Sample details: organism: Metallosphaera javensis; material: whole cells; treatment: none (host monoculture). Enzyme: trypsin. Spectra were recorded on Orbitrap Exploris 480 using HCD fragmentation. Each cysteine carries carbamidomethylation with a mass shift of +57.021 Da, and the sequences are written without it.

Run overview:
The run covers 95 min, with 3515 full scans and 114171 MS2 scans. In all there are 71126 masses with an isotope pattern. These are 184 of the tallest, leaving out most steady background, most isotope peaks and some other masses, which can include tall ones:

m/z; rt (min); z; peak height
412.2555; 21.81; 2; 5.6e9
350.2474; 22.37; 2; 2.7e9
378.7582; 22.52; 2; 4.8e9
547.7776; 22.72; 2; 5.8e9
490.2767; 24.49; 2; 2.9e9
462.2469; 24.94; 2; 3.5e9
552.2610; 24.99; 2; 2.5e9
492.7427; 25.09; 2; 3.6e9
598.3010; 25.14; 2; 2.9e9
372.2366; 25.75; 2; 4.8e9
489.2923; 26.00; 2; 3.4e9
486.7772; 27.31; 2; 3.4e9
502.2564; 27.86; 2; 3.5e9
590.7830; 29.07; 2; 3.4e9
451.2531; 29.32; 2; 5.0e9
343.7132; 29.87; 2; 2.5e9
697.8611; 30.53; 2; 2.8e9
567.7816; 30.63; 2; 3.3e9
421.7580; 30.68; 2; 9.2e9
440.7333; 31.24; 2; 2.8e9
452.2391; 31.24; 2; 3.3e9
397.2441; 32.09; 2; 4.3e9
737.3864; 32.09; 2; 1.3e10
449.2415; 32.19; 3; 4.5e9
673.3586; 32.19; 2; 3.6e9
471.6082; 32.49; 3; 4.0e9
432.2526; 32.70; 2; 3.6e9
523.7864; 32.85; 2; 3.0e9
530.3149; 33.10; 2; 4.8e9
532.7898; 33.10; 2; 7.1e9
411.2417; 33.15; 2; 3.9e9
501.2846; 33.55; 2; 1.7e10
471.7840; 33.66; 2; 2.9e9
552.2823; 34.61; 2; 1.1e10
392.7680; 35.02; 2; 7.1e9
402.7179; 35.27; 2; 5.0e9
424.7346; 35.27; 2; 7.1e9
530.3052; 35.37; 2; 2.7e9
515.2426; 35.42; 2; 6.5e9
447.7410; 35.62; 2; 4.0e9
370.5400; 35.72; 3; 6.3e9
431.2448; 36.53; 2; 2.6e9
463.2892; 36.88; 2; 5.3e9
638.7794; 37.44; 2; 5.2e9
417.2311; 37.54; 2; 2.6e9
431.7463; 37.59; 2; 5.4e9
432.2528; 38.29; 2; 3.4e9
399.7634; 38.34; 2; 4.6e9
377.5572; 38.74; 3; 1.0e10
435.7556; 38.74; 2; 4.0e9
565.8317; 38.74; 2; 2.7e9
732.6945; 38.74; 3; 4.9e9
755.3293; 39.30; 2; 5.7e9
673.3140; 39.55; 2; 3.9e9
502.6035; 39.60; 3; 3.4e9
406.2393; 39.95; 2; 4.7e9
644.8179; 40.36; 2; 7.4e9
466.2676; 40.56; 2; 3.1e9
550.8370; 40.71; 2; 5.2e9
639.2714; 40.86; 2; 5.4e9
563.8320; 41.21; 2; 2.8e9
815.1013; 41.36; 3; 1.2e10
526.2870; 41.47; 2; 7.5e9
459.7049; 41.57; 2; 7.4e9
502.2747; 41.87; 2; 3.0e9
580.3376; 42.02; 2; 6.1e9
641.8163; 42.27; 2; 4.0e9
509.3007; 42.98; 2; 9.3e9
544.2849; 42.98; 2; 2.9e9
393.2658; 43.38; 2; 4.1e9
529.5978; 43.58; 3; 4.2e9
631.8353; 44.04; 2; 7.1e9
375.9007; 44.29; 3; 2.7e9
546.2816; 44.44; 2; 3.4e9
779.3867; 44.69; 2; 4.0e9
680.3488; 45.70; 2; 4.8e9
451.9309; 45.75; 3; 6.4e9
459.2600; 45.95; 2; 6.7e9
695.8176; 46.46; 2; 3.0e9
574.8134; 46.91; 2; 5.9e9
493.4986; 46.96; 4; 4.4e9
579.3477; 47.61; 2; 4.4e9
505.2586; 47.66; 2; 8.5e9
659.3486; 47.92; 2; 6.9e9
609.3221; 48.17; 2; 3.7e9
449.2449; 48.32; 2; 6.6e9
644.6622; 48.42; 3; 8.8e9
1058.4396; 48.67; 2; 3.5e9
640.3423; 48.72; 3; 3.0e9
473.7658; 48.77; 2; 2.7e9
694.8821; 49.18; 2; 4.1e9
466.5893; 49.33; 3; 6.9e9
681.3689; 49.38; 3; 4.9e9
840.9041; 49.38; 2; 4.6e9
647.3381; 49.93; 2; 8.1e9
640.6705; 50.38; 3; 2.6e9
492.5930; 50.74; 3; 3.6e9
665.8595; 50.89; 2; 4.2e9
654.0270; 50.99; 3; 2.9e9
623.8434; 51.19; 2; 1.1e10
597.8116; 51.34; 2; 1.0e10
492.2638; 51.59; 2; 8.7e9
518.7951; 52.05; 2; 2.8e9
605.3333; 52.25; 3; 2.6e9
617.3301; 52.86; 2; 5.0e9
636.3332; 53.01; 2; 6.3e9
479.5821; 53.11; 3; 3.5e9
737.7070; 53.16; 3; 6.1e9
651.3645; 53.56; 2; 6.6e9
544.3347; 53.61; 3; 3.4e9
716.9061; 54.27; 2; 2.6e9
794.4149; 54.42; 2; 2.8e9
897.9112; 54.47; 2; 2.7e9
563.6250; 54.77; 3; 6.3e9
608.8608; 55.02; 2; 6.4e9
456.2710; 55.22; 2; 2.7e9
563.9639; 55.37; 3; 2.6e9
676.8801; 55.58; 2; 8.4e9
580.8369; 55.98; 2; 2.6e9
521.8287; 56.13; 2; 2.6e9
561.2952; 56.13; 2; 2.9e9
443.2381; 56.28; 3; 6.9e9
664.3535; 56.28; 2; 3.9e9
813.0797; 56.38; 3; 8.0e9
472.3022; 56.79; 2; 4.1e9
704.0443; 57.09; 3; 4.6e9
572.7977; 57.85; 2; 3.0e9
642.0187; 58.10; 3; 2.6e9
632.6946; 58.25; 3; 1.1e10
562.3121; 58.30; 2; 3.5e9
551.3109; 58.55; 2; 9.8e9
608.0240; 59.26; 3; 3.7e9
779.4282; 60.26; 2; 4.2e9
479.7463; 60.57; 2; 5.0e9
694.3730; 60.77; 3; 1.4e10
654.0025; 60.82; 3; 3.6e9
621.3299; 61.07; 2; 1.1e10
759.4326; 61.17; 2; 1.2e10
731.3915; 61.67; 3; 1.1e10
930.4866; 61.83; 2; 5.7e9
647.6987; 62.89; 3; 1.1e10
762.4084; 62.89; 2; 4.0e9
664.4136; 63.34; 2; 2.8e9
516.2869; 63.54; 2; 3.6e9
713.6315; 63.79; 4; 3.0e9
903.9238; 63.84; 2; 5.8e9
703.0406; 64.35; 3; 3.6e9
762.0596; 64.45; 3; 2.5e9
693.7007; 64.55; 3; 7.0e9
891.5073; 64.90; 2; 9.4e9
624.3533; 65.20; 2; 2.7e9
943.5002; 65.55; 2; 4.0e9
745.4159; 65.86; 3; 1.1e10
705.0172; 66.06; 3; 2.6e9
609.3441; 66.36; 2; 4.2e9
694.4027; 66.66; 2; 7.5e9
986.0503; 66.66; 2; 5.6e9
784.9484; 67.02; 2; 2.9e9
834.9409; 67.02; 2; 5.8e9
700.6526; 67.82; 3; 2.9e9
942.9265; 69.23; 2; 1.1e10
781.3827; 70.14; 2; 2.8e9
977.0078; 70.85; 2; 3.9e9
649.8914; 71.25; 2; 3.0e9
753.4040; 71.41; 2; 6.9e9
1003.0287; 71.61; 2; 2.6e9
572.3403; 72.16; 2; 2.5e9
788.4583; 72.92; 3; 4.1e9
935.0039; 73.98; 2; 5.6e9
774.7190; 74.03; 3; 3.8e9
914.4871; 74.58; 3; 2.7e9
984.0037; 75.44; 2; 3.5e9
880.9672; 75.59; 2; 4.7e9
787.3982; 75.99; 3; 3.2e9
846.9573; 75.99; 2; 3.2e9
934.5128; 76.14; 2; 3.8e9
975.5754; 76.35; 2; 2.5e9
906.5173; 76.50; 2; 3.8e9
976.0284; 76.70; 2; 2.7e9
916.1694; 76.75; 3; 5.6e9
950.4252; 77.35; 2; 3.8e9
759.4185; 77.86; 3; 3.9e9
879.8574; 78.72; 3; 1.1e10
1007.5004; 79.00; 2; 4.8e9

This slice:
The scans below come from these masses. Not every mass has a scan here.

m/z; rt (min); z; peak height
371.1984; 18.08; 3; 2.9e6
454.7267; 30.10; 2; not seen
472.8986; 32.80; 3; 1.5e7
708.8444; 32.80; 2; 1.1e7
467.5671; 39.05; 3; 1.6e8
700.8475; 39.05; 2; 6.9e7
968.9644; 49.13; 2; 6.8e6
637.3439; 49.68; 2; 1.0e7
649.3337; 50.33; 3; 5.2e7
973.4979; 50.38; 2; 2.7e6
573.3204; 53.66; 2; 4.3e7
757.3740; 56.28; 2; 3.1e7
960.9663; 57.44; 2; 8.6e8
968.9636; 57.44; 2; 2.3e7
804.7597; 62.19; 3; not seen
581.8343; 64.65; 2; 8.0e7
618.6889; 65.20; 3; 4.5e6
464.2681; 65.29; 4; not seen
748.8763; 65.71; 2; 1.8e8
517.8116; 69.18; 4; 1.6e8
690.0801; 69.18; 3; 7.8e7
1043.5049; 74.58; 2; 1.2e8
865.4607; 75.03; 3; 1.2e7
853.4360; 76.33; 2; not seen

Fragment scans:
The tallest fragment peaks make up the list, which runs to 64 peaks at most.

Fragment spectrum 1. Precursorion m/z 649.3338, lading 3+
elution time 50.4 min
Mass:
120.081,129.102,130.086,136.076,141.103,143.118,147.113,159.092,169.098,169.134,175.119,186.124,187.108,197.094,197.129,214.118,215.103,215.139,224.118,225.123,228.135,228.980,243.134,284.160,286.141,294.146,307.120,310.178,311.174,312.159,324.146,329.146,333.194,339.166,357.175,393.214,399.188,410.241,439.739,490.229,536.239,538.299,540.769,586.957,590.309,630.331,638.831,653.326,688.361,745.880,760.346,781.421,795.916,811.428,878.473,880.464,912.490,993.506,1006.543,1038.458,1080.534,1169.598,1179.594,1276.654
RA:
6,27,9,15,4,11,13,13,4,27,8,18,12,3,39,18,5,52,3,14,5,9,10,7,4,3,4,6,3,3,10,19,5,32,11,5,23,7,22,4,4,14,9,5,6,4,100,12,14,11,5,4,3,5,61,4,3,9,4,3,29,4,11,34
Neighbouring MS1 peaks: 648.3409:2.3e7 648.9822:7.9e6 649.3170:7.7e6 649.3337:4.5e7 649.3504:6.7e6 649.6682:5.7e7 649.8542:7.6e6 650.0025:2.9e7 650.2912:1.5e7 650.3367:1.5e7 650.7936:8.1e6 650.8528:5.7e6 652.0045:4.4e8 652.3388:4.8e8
Interpreted peaks:
Y immonium 136.076
internal-VS-H2O 169.098
internal-VP-CO 169.134
y1 175.119
internal-NV-CO 186.124
internal-VS 187.108
internal-VP 197.129
internal-NV 214.118
internal-VD 215.103
a2 215.139
b2-H2O 225.123
internal-LN 228.135
b2 243.134
internal-PVS 284.160
internal-NVD 329.146
b3-H2O 339.166
b3 357.175
internal-PVSD 399.188
y7(2+) 439.739
y4 538.299
y9(2+) 540.769
y10(2+) 590.309
y11(2+) 638.831
y5 653.326
y12(2+) 688.361
y13(2+) 745.880
y6 781.421
y7 878.473
y8 993.506
y9 1080.534
y10 1179.594
y11 1276.654
Top hit: ELNVDVPVSDPKDYVTR (99%)

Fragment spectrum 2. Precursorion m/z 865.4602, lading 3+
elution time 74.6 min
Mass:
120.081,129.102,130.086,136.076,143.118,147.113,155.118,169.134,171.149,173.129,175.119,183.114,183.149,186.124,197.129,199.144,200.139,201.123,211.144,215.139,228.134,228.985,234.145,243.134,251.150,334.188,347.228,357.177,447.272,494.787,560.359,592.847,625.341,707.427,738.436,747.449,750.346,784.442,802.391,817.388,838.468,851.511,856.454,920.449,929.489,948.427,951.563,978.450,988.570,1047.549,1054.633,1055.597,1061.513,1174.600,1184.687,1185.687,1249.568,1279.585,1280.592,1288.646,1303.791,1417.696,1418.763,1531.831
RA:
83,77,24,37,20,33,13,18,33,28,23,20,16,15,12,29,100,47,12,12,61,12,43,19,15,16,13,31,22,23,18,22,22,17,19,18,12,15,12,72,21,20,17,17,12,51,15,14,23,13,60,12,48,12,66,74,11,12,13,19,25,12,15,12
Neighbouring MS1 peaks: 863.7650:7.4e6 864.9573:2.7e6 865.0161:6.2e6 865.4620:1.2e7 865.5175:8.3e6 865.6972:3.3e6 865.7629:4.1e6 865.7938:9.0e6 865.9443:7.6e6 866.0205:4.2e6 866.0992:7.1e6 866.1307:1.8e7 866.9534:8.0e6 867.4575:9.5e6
Interpreted peaks:
F immonium 120.081
y1-H2O 129.102
y1-NH3 130.086
Y immonium 136.076
y1 147.113
a2 200.139
b2 228.134
y2 234.145
internal-PVH 334.188
y3 347.228
b3 357.177
internal-LPVH 447.272
y8(2+) 494.787
internal-PVHLI 560.359
y10(2+) 592.847
y5 625.341
internal-PVHLIF 707.427
y7 851.511
b9 978.450
y8 988.570
y10 1184.687
y10 iso1 1185.687
b12-H2O 1279.585
b12-NH3 1280.592
Top hit: NLEEGKGSYFATLPVHLIFMLSK (99%)

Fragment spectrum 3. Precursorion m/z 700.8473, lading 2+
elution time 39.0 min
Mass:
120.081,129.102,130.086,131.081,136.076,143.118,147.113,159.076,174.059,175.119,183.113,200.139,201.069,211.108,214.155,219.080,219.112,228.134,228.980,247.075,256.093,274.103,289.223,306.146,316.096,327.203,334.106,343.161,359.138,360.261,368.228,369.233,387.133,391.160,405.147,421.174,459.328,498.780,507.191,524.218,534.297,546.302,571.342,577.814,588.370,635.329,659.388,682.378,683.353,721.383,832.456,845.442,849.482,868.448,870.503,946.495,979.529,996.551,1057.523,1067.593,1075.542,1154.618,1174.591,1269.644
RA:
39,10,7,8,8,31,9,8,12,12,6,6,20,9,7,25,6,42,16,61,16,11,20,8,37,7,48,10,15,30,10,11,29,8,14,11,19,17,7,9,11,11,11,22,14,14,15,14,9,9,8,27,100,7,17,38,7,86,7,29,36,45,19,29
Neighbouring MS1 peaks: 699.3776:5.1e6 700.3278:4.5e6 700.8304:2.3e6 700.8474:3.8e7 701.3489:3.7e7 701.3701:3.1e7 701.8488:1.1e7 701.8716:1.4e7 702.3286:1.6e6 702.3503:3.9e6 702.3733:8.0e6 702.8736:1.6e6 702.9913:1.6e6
Interpreted peaks:
F immonium 120.081
y1-H2O 129.102
y1-NH3 130.086
internal-SA-CO 131.081
y1 147.113
internal-SA 159.076
internal-AK[Methyl] 214.155
a2 219.080
internal-AF 219.112
b2 247.075
internal-DSA-H2O 256.093
internal-DSA 274.103
y2 289.223
internal-SAF 306.146
b3-H2O 316.096
b3 334.106
internal-NEV 343.161
y3 360.261
b4-H2O 387.133
internal-FNE 391.160
b4 405.147
internal-DSAF 421.174
y4 459.328
y8(2+) 498.780
y9(2+) 534.297
y5-NH3 571.342
y10(2+) 577.814
y5 588.370
y11(2+) 635.329
y7-NH3 832.456
y7 849.482
y8-NH3 979.529
y8 996.551
y9 1067.593
y10 1154.618
y11 1269.644
Top hit: MDSAFFNEVAK[Methyl]K (90%)

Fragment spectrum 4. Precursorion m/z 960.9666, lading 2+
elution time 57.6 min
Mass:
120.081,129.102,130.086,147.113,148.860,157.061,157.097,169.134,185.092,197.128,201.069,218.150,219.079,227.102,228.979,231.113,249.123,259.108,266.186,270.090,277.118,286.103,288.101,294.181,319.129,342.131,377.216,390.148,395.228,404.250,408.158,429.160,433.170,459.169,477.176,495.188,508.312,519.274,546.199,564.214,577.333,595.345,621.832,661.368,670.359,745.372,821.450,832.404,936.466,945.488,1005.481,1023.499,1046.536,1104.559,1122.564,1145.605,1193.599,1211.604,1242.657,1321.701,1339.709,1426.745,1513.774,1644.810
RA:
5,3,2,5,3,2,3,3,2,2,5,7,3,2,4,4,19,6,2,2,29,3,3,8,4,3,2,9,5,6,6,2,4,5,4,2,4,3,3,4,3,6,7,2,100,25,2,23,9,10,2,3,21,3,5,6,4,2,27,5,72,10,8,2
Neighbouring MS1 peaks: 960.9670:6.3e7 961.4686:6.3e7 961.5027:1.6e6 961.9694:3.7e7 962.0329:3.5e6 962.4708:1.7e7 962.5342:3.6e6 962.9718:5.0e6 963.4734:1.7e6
Interpreted peaks:
F immonium 120.081
y1-H2O 129.102
y1-NH3 130.086
y1 147.113
internal-SP-CO 157.097
internal-PV-CO 169.134
internal-SP 185.092
internal-PV 197.128
internal-MS-H2O 201.069
y2 218.150
internal-MS 219.079
internal-PE 227.102
a2 249.123
b2-H2O 259.108
b2 277.118
internal-PPV 294.181
internal-PED 342.131
b3-H2O 390.148
internal-PPVT 395.228
y4 404.250
b3 408.158
internal-SPED 429.160
b4-H2O 477.176
b4 495.188
internal-PPVTL 508.312
y5 519.274
b5-H2O 564.214
internal-PPVTLS 595.345
y12(2+) 621.832
y13(2+) 670.359
y7 745.372
y8 832.404
y9 945.488
y10 1046.536
y11 1145.605
y12 1242.657
y13-H2O 1321.701
y13 1339.709
y14 1426.745
y15 1513.774
y16 1644.810
Top hit: EFMSSPPVTLSPEDSVAK (99%)

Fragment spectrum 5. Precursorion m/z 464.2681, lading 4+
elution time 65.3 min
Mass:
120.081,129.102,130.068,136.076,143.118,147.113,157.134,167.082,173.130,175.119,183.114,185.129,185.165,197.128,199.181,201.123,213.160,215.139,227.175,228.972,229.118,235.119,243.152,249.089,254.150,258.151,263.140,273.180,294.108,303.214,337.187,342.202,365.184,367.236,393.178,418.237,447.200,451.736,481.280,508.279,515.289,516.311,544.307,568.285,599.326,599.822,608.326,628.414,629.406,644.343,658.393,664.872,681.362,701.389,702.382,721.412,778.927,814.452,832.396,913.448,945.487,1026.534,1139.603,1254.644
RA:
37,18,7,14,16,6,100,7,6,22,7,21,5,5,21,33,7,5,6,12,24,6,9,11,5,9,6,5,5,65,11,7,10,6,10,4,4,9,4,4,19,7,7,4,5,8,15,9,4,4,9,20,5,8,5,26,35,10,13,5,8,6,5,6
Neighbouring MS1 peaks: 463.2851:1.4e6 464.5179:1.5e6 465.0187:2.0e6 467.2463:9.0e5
Interpreted peaks:
a2 157.134
y1 175.119
b2 185.129
y4(2+) 258.151
y2 303.214
y3 418.237
y4 515.289
y5 644.343
y13(2+) 778.927
y7 832.396
y8 945.487
Top hit: AIIELLQKLGMEPDKR (99%)

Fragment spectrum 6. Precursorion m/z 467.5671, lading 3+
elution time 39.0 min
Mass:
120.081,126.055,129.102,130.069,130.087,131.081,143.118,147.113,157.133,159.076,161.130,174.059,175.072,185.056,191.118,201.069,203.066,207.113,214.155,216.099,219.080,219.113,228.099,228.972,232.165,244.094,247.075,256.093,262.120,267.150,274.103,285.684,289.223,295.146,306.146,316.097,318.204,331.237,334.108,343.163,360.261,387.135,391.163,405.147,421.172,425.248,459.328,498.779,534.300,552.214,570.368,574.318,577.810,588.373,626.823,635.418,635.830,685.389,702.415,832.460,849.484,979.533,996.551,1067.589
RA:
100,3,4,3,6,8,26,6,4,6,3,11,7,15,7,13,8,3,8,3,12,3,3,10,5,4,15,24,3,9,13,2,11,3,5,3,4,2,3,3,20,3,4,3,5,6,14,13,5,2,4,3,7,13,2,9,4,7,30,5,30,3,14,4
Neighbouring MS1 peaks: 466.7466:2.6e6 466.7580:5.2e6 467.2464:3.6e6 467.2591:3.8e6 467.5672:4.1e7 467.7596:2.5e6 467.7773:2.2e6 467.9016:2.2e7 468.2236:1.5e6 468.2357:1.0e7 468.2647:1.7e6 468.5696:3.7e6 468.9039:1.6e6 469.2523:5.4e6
Same neutral mass as scan 3, in a different charge state and at about the same time. Shared peaks include scan 3's y4, y5, y7, y8, y8(2+), y9, y9(2+) and y10(2+).
Interpreted peaks:
F immonium 120.081
y1-H2O 129.102
y1-NH3 130.087
internal-SA-CO 131.081
y1 147.113
internal-SA 159.076
internal-DS-CO 175.072
internal-DS-H2O 185.056
internal-AF-CO 191.118
internal-DS 203.066
internal-AK[Methyl] 214.155
internal-NE-CO 216.099
a2 219.080
internal-AF 219.113
internal-NE 244.094
b2 247.075
internal-DSA-H2O 256.093
internal-FN 262.120
internal-FF-CO 267.150
internal-DSA 274.103
y5-H2O(2+) 285.684
y2 289.223
internal-FF 295.146
internal-SAF 306.146
b3-H2O 316.097
b3 334.108
internal-NEV 343.163
y3 360.261
b4-H2O 387.135
internal-FNE 391.163
b4 405.147
internal-DSAF 421.172
y7(2+) 425.248
y4 459.328
y8(2+) 498.779
y9(2+) 534.300
b5 552.214
y10(2+) 577.810
y5 588.373
y6-NH3 685.389
y6 702.415
y7-NH3 832.460
y7 849.484
y8-NH3 979.533
y8 996.551
y9 1067.589
Top hit: MDSAFFNEVAK[Methyl]K (90%)

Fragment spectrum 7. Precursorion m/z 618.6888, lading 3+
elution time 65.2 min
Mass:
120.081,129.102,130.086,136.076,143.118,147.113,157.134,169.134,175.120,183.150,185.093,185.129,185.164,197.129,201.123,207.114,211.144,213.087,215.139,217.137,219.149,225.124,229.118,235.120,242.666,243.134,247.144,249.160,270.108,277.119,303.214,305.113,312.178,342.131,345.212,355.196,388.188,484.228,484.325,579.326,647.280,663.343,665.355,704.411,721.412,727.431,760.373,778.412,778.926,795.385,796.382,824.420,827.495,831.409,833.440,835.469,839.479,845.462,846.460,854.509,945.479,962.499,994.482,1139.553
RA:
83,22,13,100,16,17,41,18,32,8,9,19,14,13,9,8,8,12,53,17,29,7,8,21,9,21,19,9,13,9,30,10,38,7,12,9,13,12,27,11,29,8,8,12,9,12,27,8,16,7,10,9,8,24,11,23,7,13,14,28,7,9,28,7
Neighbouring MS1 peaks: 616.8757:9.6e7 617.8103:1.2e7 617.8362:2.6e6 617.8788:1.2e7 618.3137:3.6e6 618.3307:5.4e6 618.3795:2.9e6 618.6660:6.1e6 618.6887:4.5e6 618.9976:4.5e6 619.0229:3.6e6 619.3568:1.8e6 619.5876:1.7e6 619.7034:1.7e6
Same neutral mass as scan 5, in a different charge state and at about the same time. Recurring here: that scan's b2, y1, y2, y8 and y13(2+).
Interpreted peaks:
a2 157.134
y1 175.120
b2 185.129
y2 303.214
y6(2+) 388.188
y13(2+) 778.926
y14(2+) 835.469
y8 945.479
Top hit: AIIELLQKLGMEPDKR (90%)

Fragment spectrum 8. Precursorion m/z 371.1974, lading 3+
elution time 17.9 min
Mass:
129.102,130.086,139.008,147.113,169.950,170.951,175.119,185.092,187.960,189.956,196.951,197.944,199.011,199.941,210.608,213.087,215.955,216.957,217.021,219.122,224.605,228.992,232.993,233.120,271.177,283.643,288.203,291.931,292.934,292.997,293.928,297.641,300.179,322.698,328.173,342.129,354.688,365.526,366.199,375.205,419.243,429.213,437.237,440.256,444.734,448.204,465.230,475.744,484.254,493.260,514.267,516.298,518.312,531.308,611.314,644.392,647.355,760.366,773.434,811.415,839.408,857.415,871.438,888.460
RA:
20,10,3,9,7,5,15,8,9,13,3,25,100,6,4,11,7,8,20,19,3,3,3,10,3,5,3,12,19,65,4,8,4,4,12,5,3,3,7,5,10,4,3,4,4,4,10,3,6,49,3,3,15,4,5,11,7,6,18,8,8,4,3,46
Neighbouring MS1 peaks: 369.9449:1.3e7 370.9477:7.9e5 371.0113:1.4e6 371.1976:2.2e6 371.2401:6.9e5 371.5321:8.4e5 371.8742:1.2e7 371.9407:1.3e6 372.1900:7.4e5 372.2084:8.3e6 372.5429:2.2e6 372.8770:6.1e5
Interpreted peaks:
y1 175.119
b4-NH3(2+) 224.605
b4(2+) 233.120
y2-NH3 271.177
y2 288.203
b5(2+) 297.641
a3 300.179
b3 328.173
precursor-NH3(3+) 365.526
y3 419.243
a4 437.237
b4-NH3 448.204
b4 465.230
y4 518.312
y5 647.355
Top hit: RGNHEVMLR (90%)

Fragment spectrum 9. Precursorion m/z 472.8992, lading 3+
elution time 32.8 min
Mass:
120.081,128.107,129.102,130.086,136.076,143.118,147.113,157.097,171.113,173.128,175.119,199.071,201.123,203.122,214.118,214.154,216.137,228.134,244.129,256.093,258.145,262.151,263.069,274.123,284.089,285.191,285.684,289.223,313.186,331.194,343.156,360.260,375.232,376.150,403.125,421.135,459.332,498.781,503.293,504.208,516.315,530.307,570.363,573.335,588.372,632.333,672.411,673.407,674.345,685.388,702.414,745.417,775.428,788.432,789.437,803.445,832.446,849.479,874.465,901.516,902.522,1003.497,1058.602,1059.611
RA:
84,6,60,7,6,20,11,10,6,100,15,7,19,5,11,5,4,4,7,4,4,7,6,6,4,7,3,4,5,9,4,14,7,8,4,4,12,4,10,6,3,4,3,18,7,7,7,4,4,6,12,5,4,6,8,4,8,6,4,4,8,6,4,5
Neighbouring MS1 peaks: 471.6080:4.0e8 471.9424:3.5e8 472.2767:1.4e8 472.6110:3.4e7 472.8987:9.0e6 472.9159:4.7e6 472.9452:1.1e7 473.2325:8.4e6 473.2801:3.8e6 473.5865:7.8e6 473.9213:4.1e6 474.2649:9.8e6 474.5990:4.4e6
Relative to scan 3, the neutral mass is about 16.00 Da heavier. Shared peaks include that scan's y1, y2, y3, y4, y5, y7 and y8(2+). Shifted by that mass: scan 3's b2 to 263.069, b4 to 421.135.
Interpreted peaks:
F immonium 120.081
y1-H2O 129.102
y1-NH3 130.086
y1 147.113
b2-CH4SO 199.071
b2 263.069
y5-H2O(2+) 285.684
y2 289.223
y3 360.260
b4-H2O 403.125
b4 421.135
y4 459.332
y8(2+) 498.781
b5-CH4SO 504.208
y5-H2O 570.363
y5 588.372
y6-NH3 685.388
y6 702.414
y7 849.479
Top hit: M[Oxidation]DSAFFNEVAK[Methyl]K (90%)

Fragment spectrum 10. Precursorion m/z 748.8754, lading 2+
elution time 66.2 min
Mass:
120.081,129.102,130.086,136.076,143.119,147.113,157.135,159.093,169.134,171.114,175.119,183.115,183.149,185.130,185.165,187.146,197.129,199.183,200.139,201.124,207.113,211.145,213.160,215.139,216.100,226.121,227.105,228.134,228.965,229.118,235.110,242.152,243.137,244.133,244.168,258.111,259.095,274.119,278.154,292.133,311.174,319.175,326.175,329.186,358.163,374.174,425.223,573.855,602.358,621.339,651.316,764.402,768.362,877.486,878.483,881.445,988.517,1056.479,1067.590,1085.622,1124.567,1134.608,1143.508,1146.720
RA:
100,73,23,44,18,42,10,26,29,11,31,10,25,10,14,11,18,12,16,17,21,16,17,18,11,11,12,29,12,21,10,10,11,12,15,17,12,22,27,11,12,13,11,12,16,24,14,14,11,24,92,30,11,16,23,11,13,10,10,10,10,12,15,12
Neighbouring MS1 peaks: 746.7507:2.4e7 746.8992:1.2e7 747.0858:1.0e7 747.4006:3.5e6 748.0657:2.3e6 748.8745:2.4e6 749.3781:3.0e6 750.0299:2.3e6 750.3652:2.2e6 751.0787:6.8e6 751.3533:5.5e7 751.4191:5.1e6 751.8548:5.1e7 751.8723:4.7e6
Interpreted peaks:
F immonium 120.081
y1-H2O 129.102
y1-NH3 130.086
y1 147.113
a2 207.113
internal-SGA 216.100
b2 235.110
internal-GAE 258.111
b3-H2O 274.119
y2 278.154
b3 292.133
internal-PEF 374.174
y3 425.223
y5 651.316
y6 764.402
y7 877.486
y8-NH3 988.517
Top hit: FSGAEQIIPEFMK (99%)

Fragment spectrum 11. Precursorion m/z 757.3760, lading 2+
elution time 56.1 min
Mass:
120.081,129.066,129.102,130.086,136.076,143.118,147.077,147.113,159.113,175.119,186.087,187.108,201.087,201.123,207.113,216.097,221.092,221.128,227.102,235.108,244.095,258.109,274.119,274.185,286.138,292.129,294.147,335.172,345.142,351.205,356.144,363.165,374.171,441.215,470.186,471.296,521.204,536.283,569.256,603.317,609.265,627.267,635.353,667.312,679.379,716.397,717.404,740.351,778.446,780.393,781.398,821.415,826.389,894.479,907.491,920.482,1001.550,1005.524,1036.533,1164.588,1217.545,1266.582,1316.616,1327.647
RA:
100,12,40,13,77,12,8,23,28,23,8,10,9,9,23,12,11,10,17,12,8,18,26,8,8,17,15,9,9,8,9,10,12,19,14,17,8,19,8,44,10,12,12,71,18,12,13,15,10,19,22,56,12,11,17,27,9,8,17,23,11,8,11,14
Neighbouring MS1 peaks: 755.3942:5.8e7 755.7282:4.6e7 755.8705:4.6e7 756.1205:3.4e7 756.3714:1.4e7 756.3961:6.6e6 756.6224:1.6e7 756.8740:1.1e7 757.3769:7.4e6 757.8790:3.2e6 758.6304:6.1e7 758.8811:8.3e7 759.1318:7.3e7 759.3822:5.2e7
Interpreted peaks:
F immonium 120.081
y1-H2O 129.102
y1-NH3 130.086
y1 147.113
a2 207.113
internal-SGA 216.097
b2 235.108
internal-GAE 258.109
b3-H2O 274.119
b3 292.129
y2 294.147
a4 335.172
internal-SGAE 345.142
b4 363.165
internal-PEF 374.171
y3 441.215
internal-PEFM[Oxidation] 521.204
y5-CH4SO 603.317
y5 667.312
y6-CH4SO 716.397
y6-CH4SO iso1 717.404
y6 780.393
y6 iso1 781.398
Top hit: FSGAEQIIPEFM[Oxidation]K as its M+1 isotope (99%)

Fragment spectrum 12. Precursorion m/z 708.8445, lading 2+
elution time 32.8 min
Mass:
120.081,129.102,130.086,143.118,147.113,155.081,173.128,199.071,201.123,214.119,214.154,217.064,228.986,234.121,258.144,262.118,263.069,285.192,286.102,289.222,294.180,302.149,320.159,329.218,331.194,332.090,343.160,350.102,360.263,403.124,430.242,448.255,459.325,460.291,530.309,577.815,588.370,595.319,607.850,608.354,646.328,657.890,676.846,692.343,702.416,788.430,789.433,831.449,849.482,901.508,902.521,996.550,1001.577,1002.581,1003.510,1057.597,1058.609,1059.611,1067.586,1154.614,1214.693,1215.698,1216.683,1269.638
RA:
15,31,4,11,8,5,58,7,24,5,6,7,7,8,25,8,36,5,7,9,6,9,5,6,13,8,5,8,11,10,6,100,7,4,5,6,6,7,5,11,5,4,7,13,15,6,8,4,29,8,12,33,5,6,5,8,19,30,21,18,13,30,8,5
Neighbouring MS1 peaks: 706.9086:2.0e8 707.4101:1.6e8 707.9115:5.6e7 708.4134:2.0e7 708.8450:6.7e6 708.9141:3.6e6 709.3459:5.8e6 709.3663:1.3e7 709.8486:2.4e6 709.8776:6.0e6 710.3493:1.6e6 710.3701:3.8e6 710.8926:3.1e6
Same neutral mass as scan 9, in a different charge state and at about the same time. Shared peaks include that scan's b2, y1, y2, y3, y4, y5, y6 and y7.
Interpreted peaks:
F immonium 120.081
y1-H2O 129.102
y1-NH3 130.086
y1 147.113
b2-CH4SO 199.071
b2 263.069
b3-CH4SO 286.102
y2 289.222
b3-H2O 332.090
internal-NEV 343.160
b3 350.102
y3 360.263
b4-H2O 403.124
y4 459.325
y10(2+) 577.815
y5 588.370
precursor-CH4SO(2+) 676.846
y6 702.416
y7 849.482
y8 996.550
y9 1067.586
y10 1154.614
y11 1269.638
Top hit: M[Oxidation]DSAFFNEVAK[Methyl]K (90%)

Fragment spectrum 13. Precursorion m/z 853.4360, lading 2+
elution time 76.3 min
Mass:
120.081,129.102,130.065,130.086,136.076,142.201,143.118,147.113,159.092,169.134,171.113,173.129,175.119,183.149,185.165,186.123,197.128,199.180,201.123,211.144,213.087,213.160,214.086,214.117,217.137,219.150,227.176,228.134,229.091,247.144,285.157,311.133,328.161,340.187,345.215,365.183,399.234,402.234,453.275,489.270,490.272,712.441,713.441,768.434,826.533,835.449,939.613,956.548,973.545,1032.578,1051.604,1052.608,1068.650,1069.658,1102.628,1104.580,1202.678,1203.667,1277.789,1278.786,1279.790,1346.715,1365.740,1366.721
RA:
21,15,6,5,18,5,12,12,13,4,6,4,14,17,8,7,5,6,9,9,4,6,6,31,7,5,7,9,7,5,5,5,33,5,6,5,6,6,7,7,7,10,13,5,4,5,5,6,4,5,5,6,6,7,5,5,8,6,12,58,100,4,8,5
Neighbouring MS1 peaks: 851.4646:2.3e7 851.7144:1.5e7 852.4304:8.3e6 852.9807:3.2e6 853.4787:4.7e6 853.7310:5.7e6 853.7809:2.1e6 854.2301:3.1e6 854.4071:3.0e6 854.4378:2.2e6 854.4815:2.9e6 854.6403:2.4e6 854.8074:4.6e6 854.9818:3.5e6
Interpreted peaks:
F immonium 120.081
y1 175.119
a2 217.137
y8 973.545
y11 1346.715
Top hit: MIDPEFDFLPNLVR (50%); else none of these (50%)

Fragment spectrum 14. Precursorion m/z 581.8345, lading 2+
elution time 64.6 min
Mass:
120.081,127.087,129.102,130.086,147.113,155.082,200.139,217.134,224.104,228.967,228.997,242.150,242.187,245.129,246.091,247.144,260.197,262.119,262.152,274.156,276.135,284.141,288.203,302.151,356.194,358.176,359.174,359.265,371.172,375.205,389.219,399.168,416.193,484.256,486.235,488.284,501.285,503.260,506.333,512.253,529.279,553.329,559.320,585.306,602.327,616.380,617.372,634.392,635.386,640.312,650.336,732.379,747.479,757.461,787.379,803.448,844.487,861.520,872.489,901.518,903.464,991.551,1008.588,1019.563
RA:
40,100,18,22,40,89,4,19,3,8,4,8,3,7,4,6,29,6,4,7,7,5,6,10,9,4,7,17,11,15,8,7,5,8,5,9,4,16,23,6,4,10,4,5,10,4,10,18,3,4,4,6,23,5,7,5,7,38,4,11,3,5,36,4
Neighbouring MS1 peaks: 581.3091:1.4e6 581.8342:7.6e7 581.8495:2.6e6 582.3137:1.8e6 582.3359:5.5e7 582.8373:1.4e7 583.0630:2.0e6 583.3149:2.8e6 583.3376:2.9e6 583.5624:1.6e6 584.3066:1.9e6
Interpreted peaks:
F immonium 120.081
a2 127.087
y1-H2O 129.102
y1-NH3 130.086
y1 147.113
b2 155.082
internal-PF-CO 217.134
internal-LQ 242.150
y2-H2O 242.187
internal-PF 245.129
internal-FV 247.144
y2 260.197
internal-FN 262.119
a3 274.156
internal-QF 276.135
b3-H2O 284.141
b3 302.151
internal-NLQ 356.194
y3 359.265
internal-FNL 375.205
internal-LQF 389.219
b4-NH3 399.168
b4 416.193
internal-LQFV 488.284
a5 501.285
internal-FNLQ 503.260
y4 506.333
b5-NH3 512.253
b5 529.279
y9(2+) 553.329
y5-NH3 617.372
y5 634.392
b6-NH3 640.312
y6 747.479
b7-NH3 787.379
y7-NH3 844.487
y7 861.520
b8 903.464
y8 1008.588
Top hit: GPFNLQFVIK (99%)
Probably co-isolated: GMGLMIGVDLR, 2+, precursor 581.31. Ions: b3 246.091, y2 288.203, b4 359.174, y5 559.320, y7 803.448

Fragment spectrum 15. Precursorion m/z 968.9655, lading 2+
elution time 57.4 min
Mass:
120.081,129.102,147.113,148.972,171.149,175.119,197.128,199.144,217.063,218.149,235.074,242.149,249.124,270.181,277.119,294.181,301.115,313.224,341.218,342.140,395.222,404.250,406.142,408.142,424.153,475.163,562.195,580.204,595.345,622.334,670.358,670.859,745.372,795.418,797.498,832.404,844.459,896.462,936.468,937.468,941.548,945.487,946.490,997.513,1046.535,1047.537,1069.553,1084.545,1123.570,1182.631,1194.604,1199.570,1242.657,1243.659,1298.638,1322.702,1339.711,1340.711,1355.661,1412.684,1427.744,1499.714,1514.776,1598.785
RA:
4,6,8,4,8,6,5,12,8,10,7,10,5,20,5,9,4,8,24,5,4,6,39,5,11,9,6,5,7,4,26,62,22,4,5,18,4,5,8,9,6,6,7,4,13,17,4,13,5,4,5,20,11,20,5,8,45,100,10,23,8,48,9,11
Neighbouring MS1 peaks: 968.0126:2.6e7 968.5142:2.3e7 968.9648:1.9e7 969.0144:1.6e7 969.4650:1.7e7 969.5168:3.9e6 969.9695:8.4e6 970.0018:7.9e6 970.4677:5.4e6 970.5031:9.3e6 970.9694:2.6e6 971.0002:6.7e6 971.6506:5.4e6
Relative to scan 4, the neutral mass is about 16.00 Da heavier. Shared peaks include scan 4's y4, y7, y8, y9, y10, y12, y13 and y13(2+). Moved by the same mass: that scan's b3 to 424.153.
Interpreted peaks:
F immonium 120.081
y1-H2O 129.102
y1 147.113
y2 218.149
a2 249.124
b2 277.119
internal-PPV 294.181
y4 404.250
b3-H2O 406.142
b3 424.153
b5-H2O 580.204
internal-PPVTLS 595.345
y13(2+) 670.358
y7 745.372
y8 832.404
y9 945.487
y10 1046.535
y10 iso1 1047.537
y12 1242.657
y13 1339.711
Top hit: EFM[Oxidation]SSPPVTLSPEDSVAK (99%)

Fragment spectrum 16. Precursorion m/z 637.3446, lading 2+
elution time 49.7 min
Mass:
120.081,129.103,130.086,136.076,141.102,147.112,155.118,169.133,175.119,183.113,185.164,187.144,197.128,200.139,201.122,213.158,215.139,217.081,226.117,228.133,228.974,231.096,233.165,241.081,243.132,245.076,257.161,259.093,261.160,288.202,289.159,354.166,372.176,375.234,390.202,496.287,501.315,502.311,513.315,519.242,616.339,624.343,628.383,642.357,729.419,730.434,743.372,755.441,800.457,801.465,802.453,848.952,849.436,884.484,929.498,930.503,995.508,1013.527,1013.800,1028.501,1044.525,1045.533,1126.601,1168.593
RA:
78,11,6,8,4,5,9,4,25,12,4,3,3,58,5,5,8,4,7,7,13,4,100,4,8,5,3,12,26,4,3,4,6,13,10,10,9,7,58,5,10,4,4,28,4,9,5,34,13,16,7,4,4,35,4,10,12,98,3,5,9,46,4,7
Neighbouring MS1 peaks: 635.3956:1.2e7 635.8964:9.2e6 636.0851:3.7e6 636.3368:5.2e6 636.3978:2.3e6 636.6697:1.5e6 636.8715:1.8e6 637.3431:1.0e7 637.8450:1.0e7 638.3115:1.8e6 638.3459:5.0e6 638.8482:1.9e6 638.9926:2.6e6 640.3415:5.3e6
Interpreted peaks:
F immonium 120.081
y1 175.119
internal-IE-CO 215.139
internal-PQ 226.117
internal-EE-CO 231.096
a2 233.165
internal-EE-H2O 241.081
internal-IE 243.132
internal-EE 259.093
b2 261.160
y2 288.202
internal-IEE-H2O 354.166
internal-IEE 372.176
b3 390.202
y4-NH3 496.287
y4 513.315
b4 519.242
y5-H2O 624.343
y5 642.357
y6 755.441
y7 884.484
y8-H2O 995.508
y8 1013.527
y9 1126.601
Top hit: FIEEIEPQIR (99%)

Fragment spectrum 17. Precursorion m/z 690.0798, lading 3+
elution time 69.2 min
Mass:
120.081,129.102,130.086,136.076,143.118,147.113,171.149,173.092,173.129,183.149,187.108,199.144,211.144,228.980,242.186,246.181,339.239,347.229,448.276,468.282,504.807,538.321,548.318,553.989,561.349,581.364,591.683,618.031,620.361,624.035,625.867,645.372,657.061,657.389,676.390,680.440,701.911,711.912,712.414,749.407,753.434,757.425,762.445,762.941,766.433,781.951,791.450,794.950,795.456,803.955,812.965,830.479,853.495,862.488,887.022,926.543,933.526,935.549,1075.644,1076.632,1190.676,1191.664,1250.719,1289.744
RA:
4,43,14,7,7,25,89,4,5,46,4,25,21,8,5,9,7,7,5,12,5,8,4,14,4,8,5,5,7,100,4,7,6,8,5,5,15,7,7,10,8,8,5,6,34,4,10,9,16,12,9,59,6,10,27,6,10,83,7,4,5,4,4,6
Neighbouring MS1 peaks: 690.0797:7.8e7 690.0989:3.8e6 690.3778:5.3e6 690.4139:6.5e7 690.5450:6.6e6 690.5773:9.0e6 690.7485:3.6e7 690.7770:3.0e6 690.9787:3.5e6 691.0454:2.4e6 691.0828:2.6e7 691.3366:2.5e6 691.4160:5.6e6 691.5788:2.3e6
Interpreted peaks:
y1-H2O 129.102
y1-NH3 130.086
y1 147.113
y2 246.181
y3 347.229
y4 448.276
y6 620.361
y18(3+) 657.061
b6 680.440
y7 749.407
y8 862.488
y9 933.526
Top hit: VIPLKEIVDKALETATTVK (90%)

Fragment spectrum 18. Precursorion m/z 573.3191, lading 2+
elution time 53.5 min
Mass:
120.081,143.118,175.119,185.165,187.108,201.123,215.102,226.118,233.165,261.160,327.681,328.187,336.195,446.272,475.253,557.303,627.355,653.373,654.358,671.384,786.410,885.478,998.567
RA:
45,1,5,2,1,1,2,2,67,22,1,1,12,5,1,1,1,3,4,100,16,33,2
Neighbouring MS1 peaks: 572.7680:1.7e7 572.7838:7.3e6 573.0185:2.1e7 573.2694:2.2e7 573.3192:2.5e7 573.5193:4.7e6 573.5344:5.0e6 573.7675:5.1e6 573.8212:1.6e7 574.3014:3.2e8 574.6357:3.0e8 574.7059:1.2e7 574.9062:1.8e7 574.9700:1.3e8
Interpreted peaks:
F immonium 120.081
y1 175.119
internal-VD-CO 187.108
internal-VD 215.102
internal-PQ 226.118
a2 233.165
b2 261.160
y6-NH3(2+) 327.681
internal-IVD 328.187
y6(2+) 336.195
y4 446.272
b4 475.253
y5-NH3 557.303
y6-H2O 653.373
y6-NH3 654.358
y6 671.384
y7 786.410
y8 885.478
y9 998.567
Top hit: FIVDPQGTIR (99%)

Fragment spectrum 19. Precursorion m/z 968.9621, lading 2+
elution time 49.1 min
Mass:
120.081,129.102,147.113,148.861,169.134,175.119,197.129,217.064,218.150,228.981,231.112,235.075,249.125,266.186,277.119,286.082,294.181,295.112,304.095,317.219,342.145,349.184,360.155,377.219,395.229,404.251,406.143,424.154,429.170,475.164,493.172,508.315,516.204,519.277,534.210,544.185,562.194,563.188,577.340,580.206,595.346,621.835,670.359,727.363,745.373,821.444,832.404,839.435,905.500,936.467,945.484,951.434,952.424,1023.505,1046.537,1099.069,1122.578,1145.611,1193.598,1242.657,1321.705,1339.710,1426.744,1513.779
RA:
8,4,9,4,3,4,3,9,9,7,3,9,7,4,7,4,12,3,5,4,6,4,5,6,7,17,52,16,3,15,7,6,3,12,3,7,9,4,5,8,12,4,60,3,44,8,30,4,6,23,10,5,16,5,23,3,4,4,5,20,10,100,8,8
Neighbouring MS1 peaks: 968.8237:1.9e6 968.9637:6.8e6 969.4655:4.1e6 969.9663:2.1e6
Same precursor as scan 15, but 8 min earlier. The peaks in common include scan 15's y4, y7, y8, y9, y10, y12, y13 and y13(2+).
Interpreted peaks:
F immonium 120.081
y1-H2O 129.102
y1 147.113
internal-PV-CO 169.134
internal-PV 197.129
internal-M[Oxidation]S-H2O 217.064
y2 218.150
internal-M[Oxidation]S 235.075
a2 249.125
b2 277.119
internal-PPV 294.181
internal-FM[Oxidation] 295.112
y3 317.219
b3-CH4SO 360.155
internal-PPVT 395.229
y4 404.251
b3-H2O 406.143
b3 424.154
b4-H2O 493.172
internal-PPVTL 508.315
y5 519.277
b5-H2O 580.206
internal-PPVTLS 595.346
y12(2+) 621.835
y13(2+) 670.359
y7-H2O 727.363
y7 745.373
y8 832.404
y9 945.484
y10 1046.537
y11 1145.611
y12 1242.657
y13-H2O 1321.705
y13 1339.710
y14 1426.744
y15 1513.779
Top hit: EFM[Oxidation]SSPPVTLSPEDSVAK (99%)

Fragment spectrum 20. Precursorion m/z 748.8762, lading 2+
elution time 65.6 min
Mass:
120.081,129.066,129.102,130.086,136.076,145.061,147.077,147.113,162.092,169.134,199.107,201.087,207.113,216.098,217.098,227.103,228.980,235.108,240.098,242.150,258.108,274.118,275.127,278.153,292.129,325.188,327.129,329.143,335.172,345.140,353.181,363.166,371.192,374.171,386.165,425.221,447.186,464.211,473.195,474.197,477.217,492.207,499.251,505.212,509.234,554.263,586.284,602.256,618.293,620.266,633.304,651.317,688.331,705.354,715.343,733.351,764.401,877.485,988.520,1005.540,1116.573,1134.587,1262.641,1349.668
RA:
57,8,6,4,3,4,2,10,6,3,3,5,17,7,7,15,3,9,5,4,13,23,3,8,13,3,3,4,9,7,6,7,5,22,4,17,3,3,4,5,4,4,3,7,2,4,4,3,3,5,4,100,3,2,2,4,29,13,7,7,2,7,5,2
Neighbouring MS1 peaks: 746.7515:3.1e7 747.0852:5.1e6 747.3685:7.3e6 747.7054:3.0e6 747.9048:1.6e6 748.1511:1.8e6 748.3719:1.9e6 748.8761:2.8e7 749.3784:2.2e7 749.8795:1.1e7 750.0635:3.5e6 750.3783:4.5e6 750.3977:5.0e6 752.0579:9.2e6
The same precursor as scan 10. Shared peaks include that scan's b2, b3, y1, y2, y3, y5, y6 and y7.
Interpreted peaks:
F immonium 120.081
internal-GA 129.066
y1-H2O 129.102
y1-NH3 130.086
internal-SG 145.061
y1 147.113
internal-PE-CO 199.107
internal-AE 201.087
a2 207.113
internal-SGA 216.098
b2-H2O 217.098
internal-PE 227.103
b2 235.108
internal-EQ-H2O 240.098
internal-QI 242.150
internal-EQ 258.108
b3-H2O 274.118
y2 278.153
b3 292.129
internal-AEQ 329.143
a4 335.172
internal-SGAE 345.140
internal-EQI-H2O 353.181
b4 363.166
internal-EQI 371.192
internal-PEF 374.171
internal-GAEQ 386.165
y3 425.221
a5 464.211
b5-H2O 474.197
b5 492.207
internal-PEFM 505.212
y4 554.263
b6-H2O 602.256
b6 620.266
y5-H2O 633.304
y5 651.317
a7 705.354
b7-H2O 715.343
b7 733.351
y6 764.401
y7 877.485
y8-NH3 988.520
y8 1005.540
y9-H2O 1116.573
y9 1134.587
y11 1262.641
y12 1349.668
Top hit: FSGAEQIIPEFMK (99%)

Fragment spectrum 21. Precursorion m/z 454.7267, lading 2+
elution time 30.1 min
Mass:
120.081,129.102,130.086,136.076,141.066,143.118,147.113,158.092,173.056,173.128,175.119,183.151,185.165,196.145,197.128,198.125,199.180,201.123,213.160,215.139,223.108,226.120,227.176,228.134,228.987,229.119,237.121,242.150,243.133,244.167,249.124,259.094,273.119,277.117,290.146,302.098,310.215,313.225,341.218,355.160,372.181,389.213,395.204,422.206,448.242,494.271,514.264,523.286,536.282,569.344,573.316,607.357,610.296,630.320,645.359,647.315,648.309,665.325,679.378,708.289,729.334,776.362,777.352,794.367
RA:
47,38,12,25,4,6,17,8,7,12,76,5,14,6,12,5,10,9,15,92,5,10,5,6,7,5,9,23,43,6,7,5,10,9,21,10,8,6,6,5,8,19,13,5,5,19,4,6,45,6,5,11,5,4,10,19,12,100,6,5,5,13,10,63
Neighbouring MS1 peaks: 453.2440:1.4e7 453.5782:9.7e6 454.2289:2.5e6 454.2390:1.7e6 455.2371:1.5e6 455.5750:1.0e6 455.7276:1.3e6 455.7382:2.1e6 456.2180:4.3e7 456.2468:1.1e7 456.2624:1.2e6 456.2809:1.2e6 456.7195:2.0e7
Interpreted peaks:
F immonium 120.081
y1-NH3 158.092
y1 175.119
a2 215.139
b2 243.133
internal-EF-CO 249.124
internal-EE 259.094
y2-NH3 273.119
internal-EF 277.117
y2 290.146
y3 389.213
y4 536.282
y5-H2O 647.315
y5 665.325
y6-H2O 776.362
y6 794.367
Top hit: LEEFVDR as its M+1 isotope (90%)

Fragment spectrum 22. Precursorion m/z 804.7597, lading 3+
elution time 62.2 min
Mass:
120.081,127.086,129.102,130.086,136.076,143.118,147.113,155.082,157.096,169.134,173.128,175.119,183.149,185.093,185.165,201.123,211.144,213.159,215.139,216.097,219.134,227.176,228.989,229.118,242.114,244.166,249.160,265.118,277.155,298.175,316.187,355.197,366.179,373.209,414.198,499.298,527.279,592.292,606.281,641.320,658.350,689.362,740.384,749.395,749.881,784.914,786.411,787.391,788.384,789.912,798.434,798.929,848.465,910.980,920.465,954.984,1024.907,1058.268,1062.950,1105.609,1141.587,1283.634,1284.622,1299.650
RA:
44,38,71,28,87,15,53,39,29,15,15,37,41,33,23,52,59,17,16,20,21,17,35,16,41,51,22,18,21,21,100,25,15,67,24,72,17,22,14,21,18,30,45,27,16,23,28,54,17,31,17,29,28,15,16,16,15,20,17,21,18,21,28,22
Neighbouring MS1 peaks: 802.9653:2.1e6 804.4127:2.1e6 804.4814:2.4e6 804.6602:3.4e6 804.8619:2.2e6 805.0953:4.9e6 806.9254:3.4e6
Interpreted peaks:
Y immonium 136.076
y2-H2O 201.123
y2 219.134
internal-GPS 242.114
a2 265.118
y3-H2O 298.175
y3 316.187
y4-H2O 355.197
y4 373.209
b11-H2O(2+) 641.320
b13-H2O(2+) 740.384
b13(2+) 749.395
b14-H2O(2+) 789.912
y9-H2O 798.434
b14(2+) 798.929
b15(2+) 848.465
b17(2+) 920.465
b18-H2O(2+) 954.984
b9 1141.587
b11 1299.650
Top hit: EYEKEIIHVSAPTVVGSSIGPSL (90%)

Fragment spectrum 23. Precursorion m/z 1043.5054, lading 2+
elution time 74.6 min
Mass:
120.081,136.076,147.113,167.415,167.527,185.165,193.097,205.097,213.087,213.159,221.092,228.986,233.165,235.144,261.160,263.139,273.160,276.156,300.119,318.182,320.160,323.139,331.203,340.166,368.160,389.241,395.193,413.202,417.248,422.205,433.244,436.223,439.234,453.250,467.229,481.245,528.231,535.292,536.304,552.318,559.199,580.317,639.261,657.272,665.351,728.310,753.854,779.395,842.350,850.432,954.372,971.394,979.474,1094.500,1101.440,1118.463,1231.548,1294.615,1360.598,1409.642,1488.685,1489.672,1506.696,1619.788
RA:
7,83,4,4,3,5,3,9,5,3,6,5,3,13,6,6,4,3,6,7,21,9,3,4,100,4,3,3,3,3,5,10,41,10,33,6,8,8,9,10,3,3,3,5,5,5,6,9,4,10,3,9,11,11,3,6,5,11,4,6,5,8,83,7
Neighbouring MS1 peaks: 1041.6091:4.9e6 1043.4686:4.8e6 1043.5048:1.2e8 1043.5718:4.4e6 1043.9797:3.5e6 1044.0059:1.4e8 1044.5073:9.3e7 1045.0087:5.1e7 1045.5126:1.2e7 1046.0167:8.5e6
Interpreted peaks: -
Top hit: unidentified

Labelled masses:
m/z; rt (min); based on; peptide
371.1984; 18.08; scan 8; RGNHEVMLR
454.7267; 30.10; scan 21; LEEFVDR as its M+1 isotope
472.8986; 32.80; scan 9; M[Oxidation]DSAFFNEVAK[Methyl]K
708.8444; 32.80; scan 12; M[Oxidation]DSAFFNEVAK[Methyl]K
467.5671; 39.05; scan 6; MDSAFFNEVAK[Methyl]K
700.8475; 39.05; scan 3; MDSAFFNEVAK[Methyl]K
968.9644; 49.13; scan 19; EFM[Oxidation]SSPPVTLSPEDSVAK
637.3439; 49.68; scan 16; FIEEIEPQIR
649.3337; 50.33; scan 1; ELNVDVPVSDPKDYVTR
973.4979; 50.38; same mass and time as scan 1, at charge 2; ELNVDVPVSDPKDYVTR
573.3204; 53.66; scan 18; FIVDPQGTIR
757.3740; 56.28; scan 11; FSGAEQIIPEFM[Oxidation]K as its M+1 isotope
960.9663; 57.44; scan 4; EFMSSPPVTLSPEDSVAK
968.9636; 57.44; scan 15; EFM[Oxidation]SSPPVTLSPEDSVAK
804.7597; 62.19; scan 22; EYEKEIIHVSAPTVVGSSIGPSL
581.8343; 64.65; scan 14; GPFNLQFVIK
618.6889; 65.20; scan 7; AIIELLQKLGMEPDKR
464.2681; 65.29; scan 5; AIIELLQKLGMEPDKR
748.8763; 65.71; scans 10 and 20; FSGAEQIIPEFMK
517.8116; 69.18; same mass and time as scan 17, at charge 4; VIPLKEIVDKALETATTVK
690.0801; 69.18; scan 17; VIPLKEIVDKALETATTVK
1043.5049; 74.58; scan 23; unlabelled
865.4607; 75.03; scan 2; NLEEGKGSYFATLPVHLIFMLSK
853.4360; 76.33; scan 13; MIDPEFDFLPNLVR (only a guess)